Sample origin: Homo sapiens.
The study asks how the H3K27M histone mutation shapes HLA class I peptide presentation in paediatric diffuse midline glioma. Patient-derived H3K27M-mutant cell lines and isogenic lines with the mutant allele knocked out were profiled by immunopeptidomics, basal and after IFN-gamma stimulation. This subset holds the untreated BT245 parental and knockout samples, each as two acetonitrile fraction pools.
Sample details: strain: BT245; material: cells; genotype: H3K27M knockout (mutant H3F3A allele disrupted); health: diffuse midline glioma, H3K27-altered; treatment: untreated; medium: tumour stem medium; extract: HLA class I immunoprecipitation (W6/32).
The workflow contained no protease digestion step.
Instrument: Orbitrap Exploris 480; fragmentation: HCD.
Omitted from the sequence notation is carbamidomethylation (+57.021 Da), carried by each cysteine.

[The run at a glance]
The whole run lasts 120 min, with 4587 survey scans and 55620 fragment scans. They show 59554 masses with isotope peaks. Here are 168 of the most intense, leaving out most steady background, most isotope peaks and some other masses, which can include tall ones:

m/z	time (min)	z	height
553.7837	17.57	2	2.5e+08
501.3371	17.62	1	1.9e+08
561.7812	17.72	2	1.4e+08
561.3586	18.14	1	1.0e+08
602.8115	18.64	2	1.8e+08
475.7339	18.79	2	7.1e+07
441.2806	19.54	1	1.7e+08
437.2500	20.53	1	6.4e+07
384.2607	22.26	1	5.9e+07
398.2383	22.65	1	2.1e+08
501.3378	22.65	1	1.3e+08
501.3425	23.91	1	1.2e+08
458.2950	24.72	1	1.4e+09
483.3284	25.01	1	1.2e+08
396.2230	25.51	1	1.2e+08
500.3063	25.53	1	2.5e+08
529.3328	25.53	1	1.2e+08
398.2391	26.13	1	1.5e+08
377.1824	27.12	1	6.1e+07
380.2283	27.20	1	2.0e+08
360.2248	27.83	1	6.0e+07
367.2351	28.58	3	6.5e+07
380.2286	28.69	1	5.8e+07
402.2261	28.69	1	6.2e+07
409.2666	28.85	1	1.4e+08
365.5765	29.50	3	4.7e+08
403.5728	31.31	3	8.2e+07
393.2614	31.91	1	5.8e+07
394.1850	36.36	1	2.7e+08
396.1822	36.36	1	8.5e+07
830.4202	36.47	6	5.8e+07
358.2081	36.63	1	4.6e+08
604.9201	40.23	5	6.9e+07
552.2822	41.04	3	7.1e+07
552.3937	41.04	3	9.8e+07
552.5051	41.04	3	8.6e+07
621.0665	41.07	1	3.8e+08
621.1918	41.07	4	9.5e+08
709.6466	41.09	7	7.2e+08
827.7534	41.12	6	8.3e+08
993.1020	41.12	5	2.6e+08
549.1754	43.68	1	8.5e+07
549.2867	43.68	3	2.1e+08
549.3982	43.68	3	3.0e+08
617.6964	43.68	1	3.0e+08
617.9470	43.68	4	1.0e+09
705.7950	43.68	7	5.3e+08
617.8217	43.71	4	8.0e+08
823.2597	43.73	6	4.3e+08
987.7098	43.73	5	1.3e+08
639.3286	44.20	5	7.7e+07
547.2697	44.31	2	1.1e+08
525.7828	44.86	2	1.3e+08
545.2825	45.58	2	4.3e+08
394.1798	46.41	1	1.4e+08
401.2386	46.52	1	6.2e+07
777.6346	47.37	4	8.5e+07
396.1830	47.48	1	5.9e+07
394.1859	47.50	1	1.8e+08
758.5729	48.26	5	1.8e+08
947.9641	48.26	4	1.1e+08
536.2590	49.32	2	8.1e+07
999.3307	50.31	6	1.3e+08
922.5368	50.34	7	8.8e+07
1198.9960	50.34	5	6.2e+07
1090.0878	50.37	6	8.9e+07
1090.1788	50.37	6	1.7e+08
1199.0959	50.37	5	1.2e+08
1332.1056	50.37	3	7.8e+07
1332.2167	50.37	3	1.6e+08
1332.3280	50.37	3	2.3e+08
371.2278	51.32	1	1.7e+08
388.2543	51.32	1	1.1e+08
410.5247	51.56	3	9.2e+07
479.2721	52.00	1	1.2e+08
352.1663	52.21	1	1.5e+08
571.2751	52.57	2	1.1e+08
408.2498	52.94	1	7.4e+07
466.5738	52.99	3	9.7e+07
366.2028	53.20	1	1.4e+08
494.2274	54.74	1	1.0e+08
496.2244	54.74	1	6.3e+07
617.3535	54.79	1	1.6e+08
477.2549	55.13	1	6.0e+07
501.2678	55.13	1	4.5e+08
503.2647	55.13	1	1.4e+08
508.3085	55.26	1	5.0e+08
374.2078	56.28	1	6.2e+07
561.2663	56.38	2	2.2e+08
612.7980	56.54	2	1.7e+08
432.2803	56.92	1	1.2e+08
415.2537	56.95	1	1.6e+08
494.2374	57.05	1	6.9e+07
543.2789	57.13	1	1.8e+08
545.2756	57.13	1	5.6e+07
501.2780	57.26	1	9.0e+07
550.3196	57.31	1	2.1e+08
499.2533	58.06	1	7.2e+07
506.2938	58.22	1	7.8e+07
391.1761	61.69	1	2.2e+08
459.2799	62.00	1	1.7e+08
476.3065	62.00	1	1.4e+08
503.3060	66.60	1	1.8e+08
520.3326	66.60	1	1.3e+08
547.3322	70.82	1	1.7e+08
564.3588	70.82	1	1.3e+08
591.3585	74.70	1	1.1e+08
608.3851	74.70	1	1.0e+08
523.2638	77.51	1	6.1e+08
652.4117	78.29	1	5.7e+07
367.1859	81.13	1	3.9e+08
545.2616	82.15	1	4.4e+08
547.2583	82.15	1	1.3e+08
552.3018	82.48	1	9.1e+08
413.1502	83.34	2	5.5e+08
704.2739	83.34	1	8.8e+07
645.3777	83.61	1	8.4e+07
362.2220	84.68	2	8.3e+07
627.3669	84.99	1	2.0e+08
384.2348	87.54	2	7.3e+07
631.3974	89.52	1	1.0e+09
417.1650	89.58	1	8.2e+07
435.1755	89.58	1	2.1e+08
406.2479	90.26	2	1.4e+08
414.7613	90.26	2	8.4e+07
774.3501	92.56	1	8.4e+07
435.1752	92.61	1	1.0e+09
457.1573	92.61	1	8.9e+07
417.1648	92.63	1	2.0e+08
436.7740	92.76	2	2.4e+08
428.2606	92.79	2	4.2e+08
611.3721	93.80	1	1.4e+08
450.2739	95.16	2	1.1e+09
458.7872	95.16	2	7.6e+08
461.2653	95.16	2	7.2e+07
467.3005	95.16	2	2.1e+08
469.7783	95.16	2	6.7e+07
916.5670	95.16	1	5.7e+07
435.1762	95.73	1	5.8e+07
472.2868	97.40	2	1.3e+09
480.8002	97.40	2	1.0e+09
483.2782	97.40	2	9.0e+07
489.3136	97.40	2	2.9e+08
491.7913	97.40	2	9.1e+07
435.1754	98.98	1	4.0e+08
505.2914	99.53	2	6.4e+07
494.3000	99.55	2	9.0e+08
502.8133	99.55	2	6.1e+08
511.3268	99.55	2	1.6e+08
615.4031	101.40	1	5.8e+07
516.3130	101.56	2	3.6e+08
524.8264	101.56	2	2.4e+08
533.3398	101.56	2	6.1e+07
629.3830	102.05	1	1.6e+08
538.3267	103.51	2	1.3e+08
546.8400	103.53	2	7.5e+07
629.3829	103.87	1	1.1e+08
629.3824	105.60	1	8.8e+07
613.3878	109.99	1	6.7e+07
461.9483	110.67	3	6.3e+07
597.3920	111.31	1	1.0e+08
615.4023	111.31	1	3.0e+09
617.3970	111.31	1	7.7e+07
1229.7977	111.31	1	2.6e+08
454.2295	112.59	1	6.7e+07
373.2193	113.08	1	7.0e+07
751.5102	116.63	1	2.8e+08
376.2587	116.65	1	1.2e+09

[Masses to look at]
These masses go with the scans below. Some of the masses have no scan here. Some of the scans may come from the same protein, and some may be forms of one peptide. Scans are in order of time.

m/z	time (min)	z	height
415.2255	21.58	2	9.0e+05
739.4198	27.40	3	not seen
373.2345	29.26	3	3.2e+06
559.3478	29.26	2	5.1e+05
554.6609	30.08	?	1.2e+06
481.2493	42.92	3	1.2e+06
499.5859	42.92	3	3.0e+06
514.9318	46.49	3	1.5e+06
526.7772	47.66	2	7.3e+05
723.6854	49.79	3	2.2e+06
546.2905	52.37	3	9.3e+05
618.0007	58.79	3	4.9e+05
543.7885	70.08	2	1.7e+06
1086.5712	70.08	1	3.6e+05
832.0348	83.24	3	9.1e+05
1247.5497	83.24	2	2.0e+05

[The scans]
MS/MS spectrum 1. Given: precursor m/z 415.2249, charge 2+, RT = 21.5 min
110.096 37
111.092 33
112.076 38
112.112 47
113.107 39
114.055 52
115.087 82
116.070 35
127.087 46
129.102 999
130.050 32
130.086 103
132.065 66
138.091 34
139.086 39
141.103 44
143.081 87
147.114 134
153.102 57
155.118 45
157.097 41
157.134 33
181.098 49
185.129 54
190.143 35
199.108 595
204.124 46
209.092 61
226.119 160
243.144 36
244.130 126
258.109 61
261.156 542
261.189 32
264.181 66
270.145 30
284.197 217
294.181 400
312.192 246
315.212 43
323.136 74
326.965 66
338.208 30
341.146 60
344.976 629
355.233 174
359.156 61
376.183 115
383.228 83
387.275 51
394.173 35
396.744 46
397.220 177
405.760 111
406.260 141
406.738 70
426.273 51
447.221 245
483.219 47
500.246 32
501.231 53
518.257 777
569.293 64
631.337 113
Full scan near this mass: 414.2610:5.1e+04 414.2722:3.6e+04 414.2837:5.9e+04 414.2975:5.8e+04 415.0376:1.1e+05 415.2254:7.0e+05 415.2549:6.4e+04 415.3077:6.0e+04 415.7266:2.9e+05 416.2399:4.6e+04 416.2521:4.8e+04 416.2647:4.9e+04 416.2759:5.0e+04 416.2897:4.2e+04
Identified fragments: no ion series assigned
Interpretation: unknown

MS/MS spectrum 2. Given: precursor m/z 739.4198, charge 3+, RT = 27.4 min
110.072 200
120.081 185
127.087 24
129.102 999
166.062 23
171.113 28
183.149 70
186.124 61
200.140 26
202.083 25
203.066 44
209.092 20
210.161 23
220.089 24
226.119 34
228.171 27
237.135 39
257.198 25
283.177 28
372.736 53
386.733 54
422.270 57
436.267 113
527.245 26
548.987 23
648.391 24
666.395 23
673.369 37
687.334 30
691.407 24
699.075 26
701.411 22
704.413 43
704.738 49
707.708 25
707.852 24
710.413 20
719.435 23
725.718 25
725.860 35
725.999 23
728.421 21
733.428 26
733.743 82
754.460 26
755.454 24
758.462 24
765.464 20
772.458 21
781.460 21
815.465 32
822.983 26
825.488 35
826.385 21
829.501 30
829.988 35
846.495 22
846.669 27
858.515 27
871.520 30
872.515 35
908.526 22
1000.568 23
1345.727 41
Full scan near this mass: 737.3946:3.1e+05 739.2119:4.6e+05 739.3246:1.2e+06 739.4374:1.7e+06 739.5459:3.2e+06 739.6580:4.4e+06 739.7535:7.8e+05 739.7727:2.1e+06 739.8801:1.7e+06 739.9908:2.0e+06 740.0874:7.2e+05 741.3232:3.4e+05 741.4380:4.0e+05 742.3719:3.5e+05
Identified fragments: y2 220.089; y7 687.334; y10 1000.568; y13 1345.727; y13++ 673.369; b6 772.458; b6++ 386.733; b7 871.520; b7++ 436.267; b12++ 701.411; b13++ 765.464; b14++ 829.501; y2-H2O 202.083; y2-NH3 203.066; b6-H2O 754.460; prec-H2O+++ 733.428; prec-NH3+++ 733.743; int. KGP 283.177; immonium F 120.081
Interpretation: RRFVNVVPTFGKKKGPNANS (highly likely)
From: Ubiquitin-like FUBI-ribosomal protein eS30 fusion protein (FAU, P62861)

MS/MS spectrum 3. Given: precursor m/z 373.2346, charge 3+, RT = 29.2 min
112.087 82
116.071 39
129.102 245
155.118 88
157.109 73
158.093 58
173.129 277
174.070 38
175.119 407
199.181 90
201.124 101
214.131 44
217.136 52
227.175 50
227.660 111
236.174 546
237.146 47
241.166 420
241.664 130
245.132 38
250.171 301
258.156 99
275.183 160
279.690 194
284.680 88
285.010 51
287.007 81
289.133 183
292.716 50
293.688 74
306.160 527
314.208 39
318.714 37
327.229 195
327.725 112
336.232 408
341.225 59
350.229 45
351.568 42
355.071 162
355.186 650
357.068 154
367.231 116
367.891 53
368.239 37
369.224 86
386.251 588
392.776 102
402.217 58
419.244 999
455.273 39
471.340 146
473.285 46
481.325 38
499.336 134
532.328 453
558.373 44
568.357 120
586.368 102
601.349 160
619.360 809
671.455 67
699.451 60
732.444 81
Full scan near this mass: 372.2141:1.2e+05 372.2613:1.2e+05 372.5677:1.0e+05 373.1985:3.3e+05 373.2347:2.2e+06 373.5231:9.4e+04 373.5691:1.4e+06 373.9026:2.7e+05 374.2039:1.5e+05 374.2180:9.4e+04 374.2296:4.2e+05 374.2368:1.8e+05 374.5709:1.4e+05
Identified fragments: y1 175.119; y2 306.160; y3 419.244; y4 532.328; y5 619.360; y6 732.444; b2 258.156; b3 386.251; b4 499.336; b4++ 250.171; b5 586.368; b5++ 293.688; b6 699.451; b6++ 350.229; y1-H2O 157.109; y1-NH3 158.093; y2-NH3 289.133; y3-NH3 402.217; y5-H2O 601.349; b3-H2O 368.239; b3-NH3 369.224; b4-H2O 481.325; b4-H2O++ 241.166; b5-H2O 568.357; b5-H2O++ 284.680; b6-H2O++ 341.225; a4 471.340; a5 558.373; a6 671.455; prec-H2O+++ 367.231; int. LS-CO 173.129; int. LI-CO 199.181; int. LS 201.124; int. IM-CO 217.136; int. LI 227.175; int. IM 245.132; int. LSL 314.208; immonium R-NH3 112.087
Interpretation: RTKLSLIMR (almost certain)
From: Fragile X messenger ribonucleoprotein 1 (FMR1, Q06787)

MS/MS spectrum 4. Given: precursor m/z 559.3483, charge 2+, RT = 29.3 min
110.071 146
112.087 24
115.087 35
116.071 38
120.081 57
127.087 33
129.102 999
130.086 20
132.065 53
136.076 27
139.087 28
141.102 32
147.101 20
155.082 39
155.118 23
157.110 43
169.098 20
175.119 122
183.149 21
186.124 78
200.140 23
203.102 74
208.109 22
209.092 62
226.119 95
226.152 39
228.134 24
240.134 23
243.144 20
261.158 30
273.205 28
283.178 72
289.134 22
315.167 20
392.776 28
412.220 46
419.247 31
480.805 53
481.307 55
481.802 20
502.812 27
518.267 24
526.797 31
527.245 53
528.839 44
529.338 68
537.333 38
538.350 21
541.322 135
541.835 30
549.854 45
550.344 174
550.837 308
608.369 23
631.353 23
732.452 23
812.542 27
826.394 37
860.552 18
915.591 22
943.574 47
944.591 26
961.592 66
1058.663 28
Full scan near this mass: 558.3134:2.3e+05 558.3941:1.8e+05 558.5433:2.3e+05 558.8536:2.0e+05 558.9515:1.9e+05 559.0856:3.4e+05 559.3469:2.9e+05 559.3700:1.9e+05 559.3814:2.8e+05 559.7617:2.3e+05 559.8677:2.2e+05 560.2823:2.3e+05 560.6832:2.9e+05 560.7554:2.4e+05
Same neutral mass as scan 3, at another charge and at about the same time. Shared peaks include that scan's y1, y3 and y6.
Identified fragments: y1 175.119; y3 419.247; y6 732.452; y7 860.552; y8 961.592; y8++ 481.307; b7 812.542; b8 943.574; y1-H2O 157.110; y2-NH3 289.134; a8 915.591; prec-H2O++ 550.344; prec-NH3++ 550.837; immonium R-NH3 112.087
Interpretation: RTKLSLIMR (almost certain)
From: Fragile X messenger ribonucleoprotein 1 (FMR1, Q06787)

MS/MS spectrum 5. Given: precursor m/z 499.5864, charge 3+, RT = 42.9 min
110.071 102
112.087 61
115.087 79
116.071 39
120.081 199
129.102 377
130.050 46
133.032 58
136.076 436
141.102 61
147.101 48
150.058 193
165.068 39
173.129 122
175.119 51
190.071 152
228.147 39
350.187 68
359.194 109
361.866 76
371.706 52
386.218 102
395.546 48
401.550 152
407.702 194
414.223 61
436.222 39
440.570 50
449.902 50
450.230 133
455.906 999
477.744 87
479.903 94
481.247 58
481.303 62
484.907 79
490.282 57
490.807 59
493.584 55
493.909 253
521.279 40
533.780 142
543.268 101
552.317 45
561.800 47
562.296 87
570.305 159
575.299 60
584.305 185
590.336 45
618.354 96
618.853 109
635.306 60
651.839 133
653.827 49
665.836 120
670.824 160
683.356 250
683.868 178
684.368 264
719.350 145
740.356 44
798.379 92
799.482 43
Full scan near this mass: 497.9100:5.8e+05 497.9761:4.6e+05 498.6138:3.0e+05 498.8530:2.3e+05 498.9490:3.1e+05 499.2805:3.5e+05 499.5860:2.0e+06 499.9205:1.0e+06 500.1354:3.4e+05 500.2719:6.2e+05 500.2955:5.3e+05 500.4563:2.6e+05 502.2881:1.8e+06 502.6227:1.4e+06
Identified fragments: y1 150.058; y5 683.356; y6 798.379; y7++ 477.744; y9++ 635.306; y10++ 670.824; b2 228.147; b3 414.223; b4 543.268; b5++ 350.187; b6++ 407.702; b8-NH3++ 533.780; b9-NH3++ 584.305; b10-NH3++ 665.836; prec-H2O+++ 493.584; prec-NH3+++ 493.909; immonium R-NH3 112.087; immonium Y 136.076
Interpretation: RAWERDLRTYM (almost certain)
From: G patch domain and ankyrin repeat-containing protein 1 (GPANK1, O95872)

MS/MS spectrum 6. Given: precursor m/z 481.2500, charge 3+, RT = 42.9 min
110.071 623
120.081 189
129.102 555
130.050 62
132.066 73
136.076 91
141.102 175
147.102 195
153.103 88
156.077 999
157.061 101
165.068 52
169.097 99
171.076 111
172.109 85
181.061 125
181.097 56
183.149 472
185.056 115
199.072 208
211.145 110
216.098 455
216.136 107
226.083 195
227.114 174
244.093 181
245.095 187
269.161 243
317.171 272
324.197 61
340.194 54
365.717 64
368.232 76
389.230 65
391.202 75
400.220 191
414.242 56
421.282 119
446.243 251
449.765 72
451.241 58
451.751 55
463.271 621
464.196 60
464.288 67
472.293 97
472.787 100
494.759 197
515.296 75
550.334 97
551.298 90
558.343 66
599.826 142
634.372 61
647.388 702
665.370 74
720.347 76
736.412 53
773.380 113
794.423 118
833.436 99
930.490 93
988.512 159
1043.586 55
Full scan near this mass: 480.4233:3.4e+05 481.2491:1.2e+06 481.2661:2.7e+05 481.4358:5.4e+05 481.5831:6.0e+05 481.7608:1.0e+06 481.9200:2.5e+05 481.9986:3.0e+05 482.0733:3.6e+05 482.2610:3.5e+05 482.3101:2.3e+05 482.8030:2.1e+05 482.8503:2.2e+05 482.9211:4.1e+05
Identified fragments: y1 156.077; y2 269.161; y3 368.232; y4 515.296; y6 773.380; y7++ 451.241; y8 988.512; y8++ 494.759; y9++ 551.298; y10++ 599.826; y10+++ 400.220; b2 244.093; b2-H2O 226.083; a2 216.098; immonium H 110.071; immonium F 120.081
Interpretation: NEPISKEEFVIH (almost certain)
From: Leucine-rich repeat transmembrane protein FLRT3 (FLRT3, Q9NZU0)

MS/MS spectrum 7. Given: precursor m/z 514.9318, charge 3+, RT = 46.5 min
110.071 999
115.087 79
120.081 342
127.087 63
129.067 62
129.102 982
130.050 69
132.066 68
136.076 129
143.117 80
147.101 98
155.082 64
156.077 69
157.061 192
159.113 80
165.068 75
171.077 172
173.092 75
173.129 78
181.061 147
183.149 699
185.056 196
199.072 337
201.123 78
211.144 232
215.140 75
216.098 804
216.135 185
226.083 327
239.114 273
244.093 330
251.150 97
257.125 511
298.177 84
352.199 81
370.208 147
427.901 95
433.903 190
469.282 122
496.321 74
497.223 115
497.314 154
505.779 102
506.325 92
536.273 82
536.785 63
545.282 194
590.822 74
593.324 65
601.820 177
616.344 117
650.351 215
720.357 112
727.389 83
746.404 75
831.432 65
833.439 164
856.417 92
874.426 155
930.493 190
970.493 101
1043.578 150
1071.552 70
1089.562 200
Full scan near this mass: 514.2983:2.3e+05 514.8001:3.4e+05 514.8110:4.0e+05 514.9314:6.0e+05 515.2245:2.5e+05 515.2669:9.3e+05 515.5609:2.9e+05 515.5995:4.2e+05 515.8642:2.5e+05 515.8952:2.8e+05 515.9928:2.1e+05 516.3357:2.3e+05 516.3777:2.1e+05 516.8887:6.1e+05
Compared with scan 6, this peptide measures about 101.05 Da heavier. Recurring here: that scan's b2. Shifted by that mass: scan 6's y1 to 257.125 (y2 here), y2 to 370.208 (y3 here), y3 to 469.282 (y4 here), y4 to 616.344 (y5 here), y6 to 874.426 (y7 here).
Identified fragments: y2 257.125; y2++ 129.067; y3 370.208; y4 469.282; y5 616.344; y7 874.426; y9 1089.562; y9++ 545.282; y10++ 601.820; y11++ 650.351; y11+++ 433.903; b2 244.093; y2-H2O 239.114; y3-H2O 352.199; y7-H2O 856.417; y9-H2O 1071.552; y9-H2O++ 536.273; b2-H2O 226.083; a2 216.098; int. IS-CO 173.129; int. PI-CO 183.149; int. IS 201.123; int. PI 211.144; int. SK 216.135; int. IH 251.150; int. PIS 298.177; immonium H 110.071; immonium F 120.081
Interpretation: NEPISKEEFVIHT (almost certain)
From: Leucine-rich repeat transmembrane protein FLRT3 (FLRT3, Q9NZU0)

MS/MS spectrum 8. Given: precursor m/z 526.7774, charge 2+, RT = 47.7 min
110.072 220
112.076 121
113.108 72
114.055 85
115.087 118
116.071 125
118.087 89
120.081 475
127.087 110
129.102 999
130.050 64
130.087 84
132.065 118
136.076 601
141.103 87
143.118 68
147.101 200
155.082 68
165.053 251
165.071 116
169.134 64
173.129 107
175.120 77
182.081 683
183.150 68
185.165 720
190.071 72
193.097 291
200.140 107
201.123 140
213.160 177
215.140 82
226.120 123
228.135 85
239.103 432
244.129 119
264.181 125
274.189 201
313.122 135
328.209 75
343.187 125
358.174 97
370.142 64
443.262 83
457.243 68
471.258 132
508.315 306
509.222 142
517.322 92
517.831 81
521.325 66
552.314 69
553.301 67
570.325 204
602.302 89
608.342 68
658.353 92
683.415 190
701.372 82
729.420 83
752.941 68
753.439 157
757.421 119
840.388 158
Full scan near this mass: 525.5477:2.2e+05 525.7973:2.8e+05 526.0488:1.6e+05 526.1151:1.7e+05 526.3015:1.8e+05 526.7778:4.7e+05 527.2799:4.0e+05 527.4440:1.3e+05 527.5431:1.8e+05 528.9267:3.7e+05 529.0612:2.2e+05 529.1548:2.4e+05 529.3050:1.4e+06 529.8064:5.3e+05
Identified fragments: y1 182.081; y2 239.103; y3 370.142; y7 840.388; b2 213.160; b5 570.325; b6 683.415; b5-H2O 552.314; b5-NH3 553.301; a2 185.165; int. DKN 358.174; int. VDKN 457.243; int. DKNI 471.258; immonium Y 136.076
Interpretation: LVDKNIMGY (almost certain)
From: Alsin (ALS2, Q96Q42)

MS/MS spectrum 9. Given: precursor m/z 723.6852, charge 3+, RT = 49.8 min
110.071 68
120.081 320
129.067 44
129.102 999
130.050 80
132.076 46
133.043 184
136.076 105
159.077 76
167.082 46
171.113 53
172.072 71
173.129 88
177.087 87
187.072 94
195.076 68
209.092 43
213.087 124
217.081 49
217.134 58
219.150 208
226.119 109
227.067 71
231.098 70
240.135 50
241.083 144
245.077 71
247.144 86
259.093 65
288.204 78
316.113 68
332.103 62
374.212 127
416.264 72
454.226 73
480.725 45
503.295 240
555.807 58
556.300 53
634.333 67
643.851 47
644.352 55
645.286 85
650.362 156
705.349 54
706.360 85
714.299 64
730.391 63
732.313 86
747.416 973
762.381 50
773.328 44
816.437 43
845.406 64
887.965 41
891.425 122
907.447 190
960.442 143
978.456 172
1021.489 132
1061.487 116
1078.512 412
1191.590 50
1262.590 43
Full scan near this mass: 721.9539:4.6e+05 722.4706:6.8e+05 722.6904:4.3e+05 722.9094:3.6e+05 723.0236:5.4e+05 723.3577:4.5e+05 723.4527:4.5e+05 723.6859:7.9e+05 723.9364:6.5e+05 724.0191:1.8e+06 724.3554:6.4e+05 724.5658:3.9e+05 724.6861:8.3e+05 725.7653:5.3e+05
Identified fragments: y2 288.204; y3 416.264; y5 650.362; y6 747.416; y6++ 374.212; y7 907.447; y7++ 454.226; y8 1021.489; y9 1078.512; y10 1191.590; b2 247.144; b5 503.295; b8 762.381; b9 891.425; b10 978.456; y6-NH3 730.391; y9-NH3 1061.487; b10-H2O 960.442; b10-H2O++ 480.725; a2 219.150; int. AG 129.067; int. GE-CO 159.077; int. IG 171.113; int. GN 172.072; int. GE 187.072; int. ES 217.081; int. GNC 332.103; immonium F 120.081; immonium C(cam) 133.043
Interpretation: FVKAGSDGESIGNCPFSQRL (almost certain)
From: Chloride intracellular channel protein 4 (CLIC4, Q9Y696)

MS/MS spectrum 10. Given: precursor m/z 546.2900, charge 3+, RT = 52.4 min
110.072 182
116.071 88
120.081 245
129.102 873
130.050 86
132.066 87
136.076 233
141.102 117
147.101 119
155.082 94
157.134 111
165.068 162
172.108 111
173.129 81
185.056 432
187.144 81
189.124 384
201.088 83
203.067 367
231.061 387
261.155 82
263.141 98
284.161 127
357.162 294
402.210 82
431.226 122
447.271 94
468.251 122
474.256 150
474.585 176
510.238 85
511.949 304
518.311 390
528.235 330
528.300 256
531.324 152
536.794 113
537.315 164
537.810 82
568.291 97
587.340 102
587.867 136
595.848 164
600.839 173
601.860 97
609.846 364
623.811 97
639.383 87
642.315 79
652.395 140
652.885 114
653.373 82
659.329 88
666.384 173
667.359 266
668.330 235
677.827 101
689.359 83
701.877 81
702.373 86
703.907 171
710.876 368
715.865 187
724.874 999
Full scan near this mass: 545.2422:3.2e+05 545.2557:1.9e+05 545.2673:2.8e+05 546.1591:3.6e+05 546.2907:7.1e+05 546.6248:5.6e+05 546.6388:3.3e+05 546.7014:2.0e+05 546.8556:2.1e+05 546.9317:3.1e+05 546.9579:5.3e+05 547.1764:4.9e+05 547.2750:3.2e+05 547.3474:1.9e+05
Identified fragments: y2 189.124; y11++ 639.383; y12++ 703.907; b2 231.061; b9++ 568.291; b11++ 668.330; b12++ 724.874; b10-H2O++ 623.811; b11-H2O++ 659.329; b12-H2O++ 715.865; a2 203.067; immonium Y 136.076
Interpretation: DDESLRKYKEALLG (highly likely)
From: Rho GDP-dissociation inhibitor 1 (ARHGDIA, P52565)

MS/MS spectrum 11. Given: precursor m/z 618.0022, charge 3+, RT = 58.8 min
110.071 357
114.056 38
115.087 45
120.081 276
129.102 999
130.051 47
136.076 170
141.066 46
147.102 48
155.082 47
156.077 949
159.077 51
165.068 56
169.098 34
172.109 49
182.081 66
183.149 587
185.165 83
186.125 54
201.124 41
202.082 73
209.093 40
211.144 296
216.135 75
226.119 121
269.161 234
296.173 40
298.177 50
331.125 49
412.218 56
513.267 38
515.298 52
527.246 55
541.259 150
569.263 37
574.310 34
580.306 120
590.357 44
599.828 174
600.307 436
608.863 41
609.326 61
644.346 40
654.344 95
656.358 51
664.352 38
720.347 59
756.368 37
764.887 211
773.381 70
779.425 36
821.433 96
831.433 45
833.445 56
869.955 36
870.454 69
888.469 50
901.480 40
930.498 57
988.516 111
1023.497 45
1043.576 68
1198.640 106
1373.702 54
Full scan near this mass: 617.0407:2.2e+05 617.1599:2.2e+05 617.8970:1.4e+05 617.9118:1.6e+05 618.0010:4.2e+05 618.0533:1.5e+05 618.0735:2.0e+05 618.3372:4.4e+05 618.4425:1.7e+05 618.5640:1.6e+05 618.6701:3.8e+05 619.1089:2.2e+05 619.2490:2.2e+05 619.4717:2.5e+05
Relative to scan 6, this peptide measures about 410.26 Da heavier. Recurring here: scan 6's y1, y2, y4, y6, y8 and y10++. Shifted by that mass: that scan's b2 to 654.344 (b6 here).
Identified fragments: y1 156.077; y2 269.161; y4 515.298; y5 644.346; y6 773.381; y7 901.480; y8 988.516; y10 1198.640; y10++ 599.828; y11++ 664.352; y13++ 764.887; y14++ 821.433; y15++ 869.955; y15+++ 580.306; b2 211.144; b6 654.344; y13-NH3++ 756.368; a2 183.149; int. IS 201.124; int. SN 202.082; int. SK 216.135; int. PIS 298.177; int. SNE 331.125; int. PISN 412.218; int. PISNE 541.259; immonium H 110.071; immonium F 120.081; y15++ isotope 870.454
Interpretation: LPISNEPISKEEFVIH (almost certain)
From: Leucine-rich repeat transmembrane protein FLRT3 (FLRT3, Q9NZU0)

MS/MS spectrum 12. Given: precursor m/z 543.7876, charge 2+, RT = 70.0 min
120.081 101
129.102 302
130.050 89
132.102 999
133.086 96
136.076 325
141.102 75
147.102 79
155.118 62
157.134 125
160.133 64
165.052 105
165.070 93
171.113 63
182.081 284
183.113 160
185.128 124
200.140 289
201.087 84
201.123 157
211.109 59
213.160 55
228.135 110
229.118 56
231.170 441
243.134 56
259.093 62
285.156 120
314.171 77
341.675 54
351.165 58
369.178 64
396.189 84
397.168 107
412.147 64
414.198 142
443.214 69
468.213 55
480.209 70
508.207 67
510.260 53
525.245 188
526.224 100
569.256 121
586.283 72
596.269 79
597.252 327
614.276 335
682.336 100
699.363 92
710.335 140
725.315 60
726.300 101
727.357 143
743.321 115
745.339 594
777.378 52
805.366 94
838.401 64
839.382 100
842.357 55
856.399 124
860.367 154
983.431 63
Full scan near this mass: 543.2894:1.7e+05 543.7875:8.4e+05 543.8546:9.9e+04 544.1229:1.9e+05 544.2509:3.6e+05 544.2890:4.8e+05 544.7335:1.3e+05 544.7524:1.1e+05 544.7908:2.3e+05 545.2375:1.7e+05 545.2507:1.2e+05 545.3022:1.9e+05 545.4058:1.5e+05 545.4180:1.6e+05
Identified fragments: y1 132.102; y2 231.170; b2 185.128; b3 314.171; b4 443.214; b6 614.276; b7 727.357; b8 856.399; y2-H2O 213.160; b6-H2O 596.269; b6-NH3 597.252; b7-NH3 710.335; b8-H2O 838.401; b8-NH3 839.382; a2 157.134; a6 586.283; a7 699.363; int. NGL 285.156; int. ENGL 414.198
Interpretation: IAEENGLEVL (almost certain)
From: Charged multivesicular body protein 1a (CHMP1A, Q9HD42)

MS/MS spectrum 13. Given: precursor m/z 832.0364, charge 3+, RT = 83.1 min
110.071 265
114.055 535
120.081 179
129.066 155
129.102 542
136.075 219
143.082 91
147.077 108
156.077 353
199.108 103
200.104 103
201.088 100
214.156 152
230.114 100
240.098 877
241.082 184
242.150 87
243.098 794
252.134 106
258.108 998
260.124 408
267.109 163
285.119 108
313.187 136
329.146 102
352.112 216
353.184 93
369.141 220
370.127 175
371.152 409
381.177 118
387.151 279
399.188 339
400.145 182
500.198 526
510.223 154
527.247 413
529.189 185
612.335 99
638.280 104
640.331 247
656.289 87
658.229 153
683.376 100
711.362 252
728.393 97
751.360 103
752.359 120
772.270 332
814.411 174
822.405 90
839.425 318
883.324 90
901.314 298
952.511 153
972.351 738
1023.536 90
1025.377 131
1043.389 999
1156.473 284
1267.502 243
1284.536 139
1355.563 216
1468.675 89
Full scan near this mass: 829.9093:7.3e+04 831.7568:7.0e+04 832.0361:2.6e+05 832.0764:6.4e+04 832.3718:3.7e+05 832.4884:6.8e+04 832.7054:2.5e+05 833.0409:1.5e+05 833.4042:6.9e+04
Identified fragments: y1 156.077; y2 285.119; y3 400.145; y4 529.189; y5 658.229; y6 772.270; y7 901.314; y8 972.351; y9 1043.389; y10 1156.473; y11 1284.536; y12 1355.563; b1 114.055; b2 243.098; b3 371.152; b4 500.198; y2-H2O 267.109; y9-H2O 1025.377; y11-NH3 1267.502; int. AA 143.082; int. PT 199.108; int. AQ 200.104; int. AE 201.088; int. QL-CO 214.156; int. EQ-CO 230.114; int. EQ-H2O 240.098; int. QL 242.150; int. EQ 258.108; int. QLA 313.187; int. AEQ 329.146; int. EQE-H2O 369.141; int. EQE 387.151; int. EPTA 399.188; int. PTAEQ 527.247; int. PTAEQL 640.331; immonium H 110.071
Interpretation: [+42.0106]-AEQEPTAEQLAQIAAENEEDEH (almost certain)
From: Rho GDP-dissociation inhibitor 1 (ARHGDIA, P52565)

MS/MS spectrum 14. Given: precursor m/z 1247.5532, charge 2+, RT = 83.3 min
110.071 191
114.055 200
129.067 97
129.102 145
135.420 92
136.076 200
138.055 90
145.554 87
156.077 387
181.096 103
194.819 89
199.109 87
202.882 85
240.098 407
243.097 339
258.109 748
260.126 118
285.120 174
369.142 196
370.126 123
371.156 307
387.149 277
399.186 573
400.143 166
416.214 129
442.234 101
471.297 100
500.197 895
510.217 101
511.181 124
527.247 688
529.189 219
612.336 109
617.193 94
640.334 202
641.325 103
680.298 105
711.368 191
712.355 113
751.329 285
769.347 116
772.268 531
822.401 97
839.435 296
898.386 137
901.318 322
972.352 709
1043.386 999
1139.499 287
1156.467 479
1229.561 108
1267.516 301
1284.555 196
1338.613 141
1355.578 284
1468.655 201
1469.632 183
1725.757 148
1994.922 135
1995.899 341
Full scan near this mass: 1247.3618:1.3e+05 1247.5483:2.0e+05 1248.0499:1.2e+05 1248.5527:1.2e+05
Same neutral mass as scan 13, in a different charge state and at about the same time. Shared peaks include that scan's y4, y6, y7, y8, y9, y10, y11 and y12.
Identified fragments: y1 156.077; y2 285.120; y3 400.143; y4 529.189; y6 772.268; y7 901.318; y8 972.352; y9 1043.386; y10 1156.467; y11 1284.555; y12 1355.578; y13 1468.655; y15 1725.757; y18 1994.922; b1 114.055; b2 243.097; b3 371.156; b4 500.197; b7 769.347; b8 898.386; b10 1139.499; b12 1338.613; y4-H2O 511.181; y11-NH3 1267.516; b6-H2O 680.298; b7-H2O 751.329; int. PT-H2O 181.096; int. PT 199.109; int. EQ-H2O 240.098; int. EQ 258.109; int. EQE-H2O 369.142; int. EQE 387.149; int. EPTA 399.186; int. PTAEQ 527.247; int. PTAEQL 640.334; immonium H 110.071
Interpretation: [+42.0106]-AEQEPTAEQLAQIAAENEEDEH (almost certain)
From: Rho GDP-dissociation inhibitor 1 (ARHGDIA, P52565)

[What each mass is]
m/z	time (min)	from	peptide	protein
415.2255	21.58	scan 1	unassigned	-
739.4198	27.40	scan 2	RRFVNVVPTFGKKKGPNANS	FAU
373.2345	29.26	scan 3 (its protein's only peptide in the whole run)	RTKLSLIMR	FMR1 (rests on one peptide)
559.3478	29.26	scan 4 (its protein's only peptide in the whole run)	RTKLSLIMR	FMR1 (rests on one peptide)
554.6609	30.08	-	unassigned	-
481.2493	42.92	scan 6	NEPISKEEFVIH	FLRT3
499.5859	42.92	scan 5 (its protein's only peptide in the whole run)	RAWERDLRTYM	GPANK1 (rests on one peptide)
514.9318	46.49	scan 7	NEPISKEEFVIHT	FLRT3
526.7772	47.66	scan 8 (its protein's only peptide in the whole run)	LVDKNIMGY	ALS2 (rests on one peptide)
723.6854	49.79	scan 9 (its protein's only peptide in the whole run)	FVKAGSDGESIGNCPFSQRL	CLIC4 (rests on one peptide)
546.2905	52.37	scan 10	DDESLRKYKEALLG	ARHGDIA
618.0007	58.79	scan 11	LPISNEPISKEEFVIH	FLRT3
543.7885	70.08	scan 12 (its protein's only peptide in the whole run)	IAEENGLEVL	CHMP1A (rests on one peptide)
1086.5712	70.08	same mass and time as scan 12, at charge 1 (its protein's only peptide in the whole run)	IAEENGLEVL	CHMP1A (rests on one peptide)
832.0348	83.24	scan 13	[+42.0106]-AEQEPTAEQLAQIAAENEEDEH	ARHGDIA
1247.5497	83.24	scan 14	[+42.0106]-AEQEPTAEQLAQIAAENEEDEH	ARHGDIA

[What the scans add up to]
- Scans 6, 7 and 11: 3 peptides of Leucine-rich repeat transmembrane protein FLRT3 (FLRT3, Q9NZU0). These scans cover residues 597-613 of its 649 residues.
- Scans 10, 13 and 14: 2 peptides of Rho GDP-dissociation inhibitor 1 (ARHGDIA, P52565). These scans cover residues 2-23 and 44-57 of its 204 residues.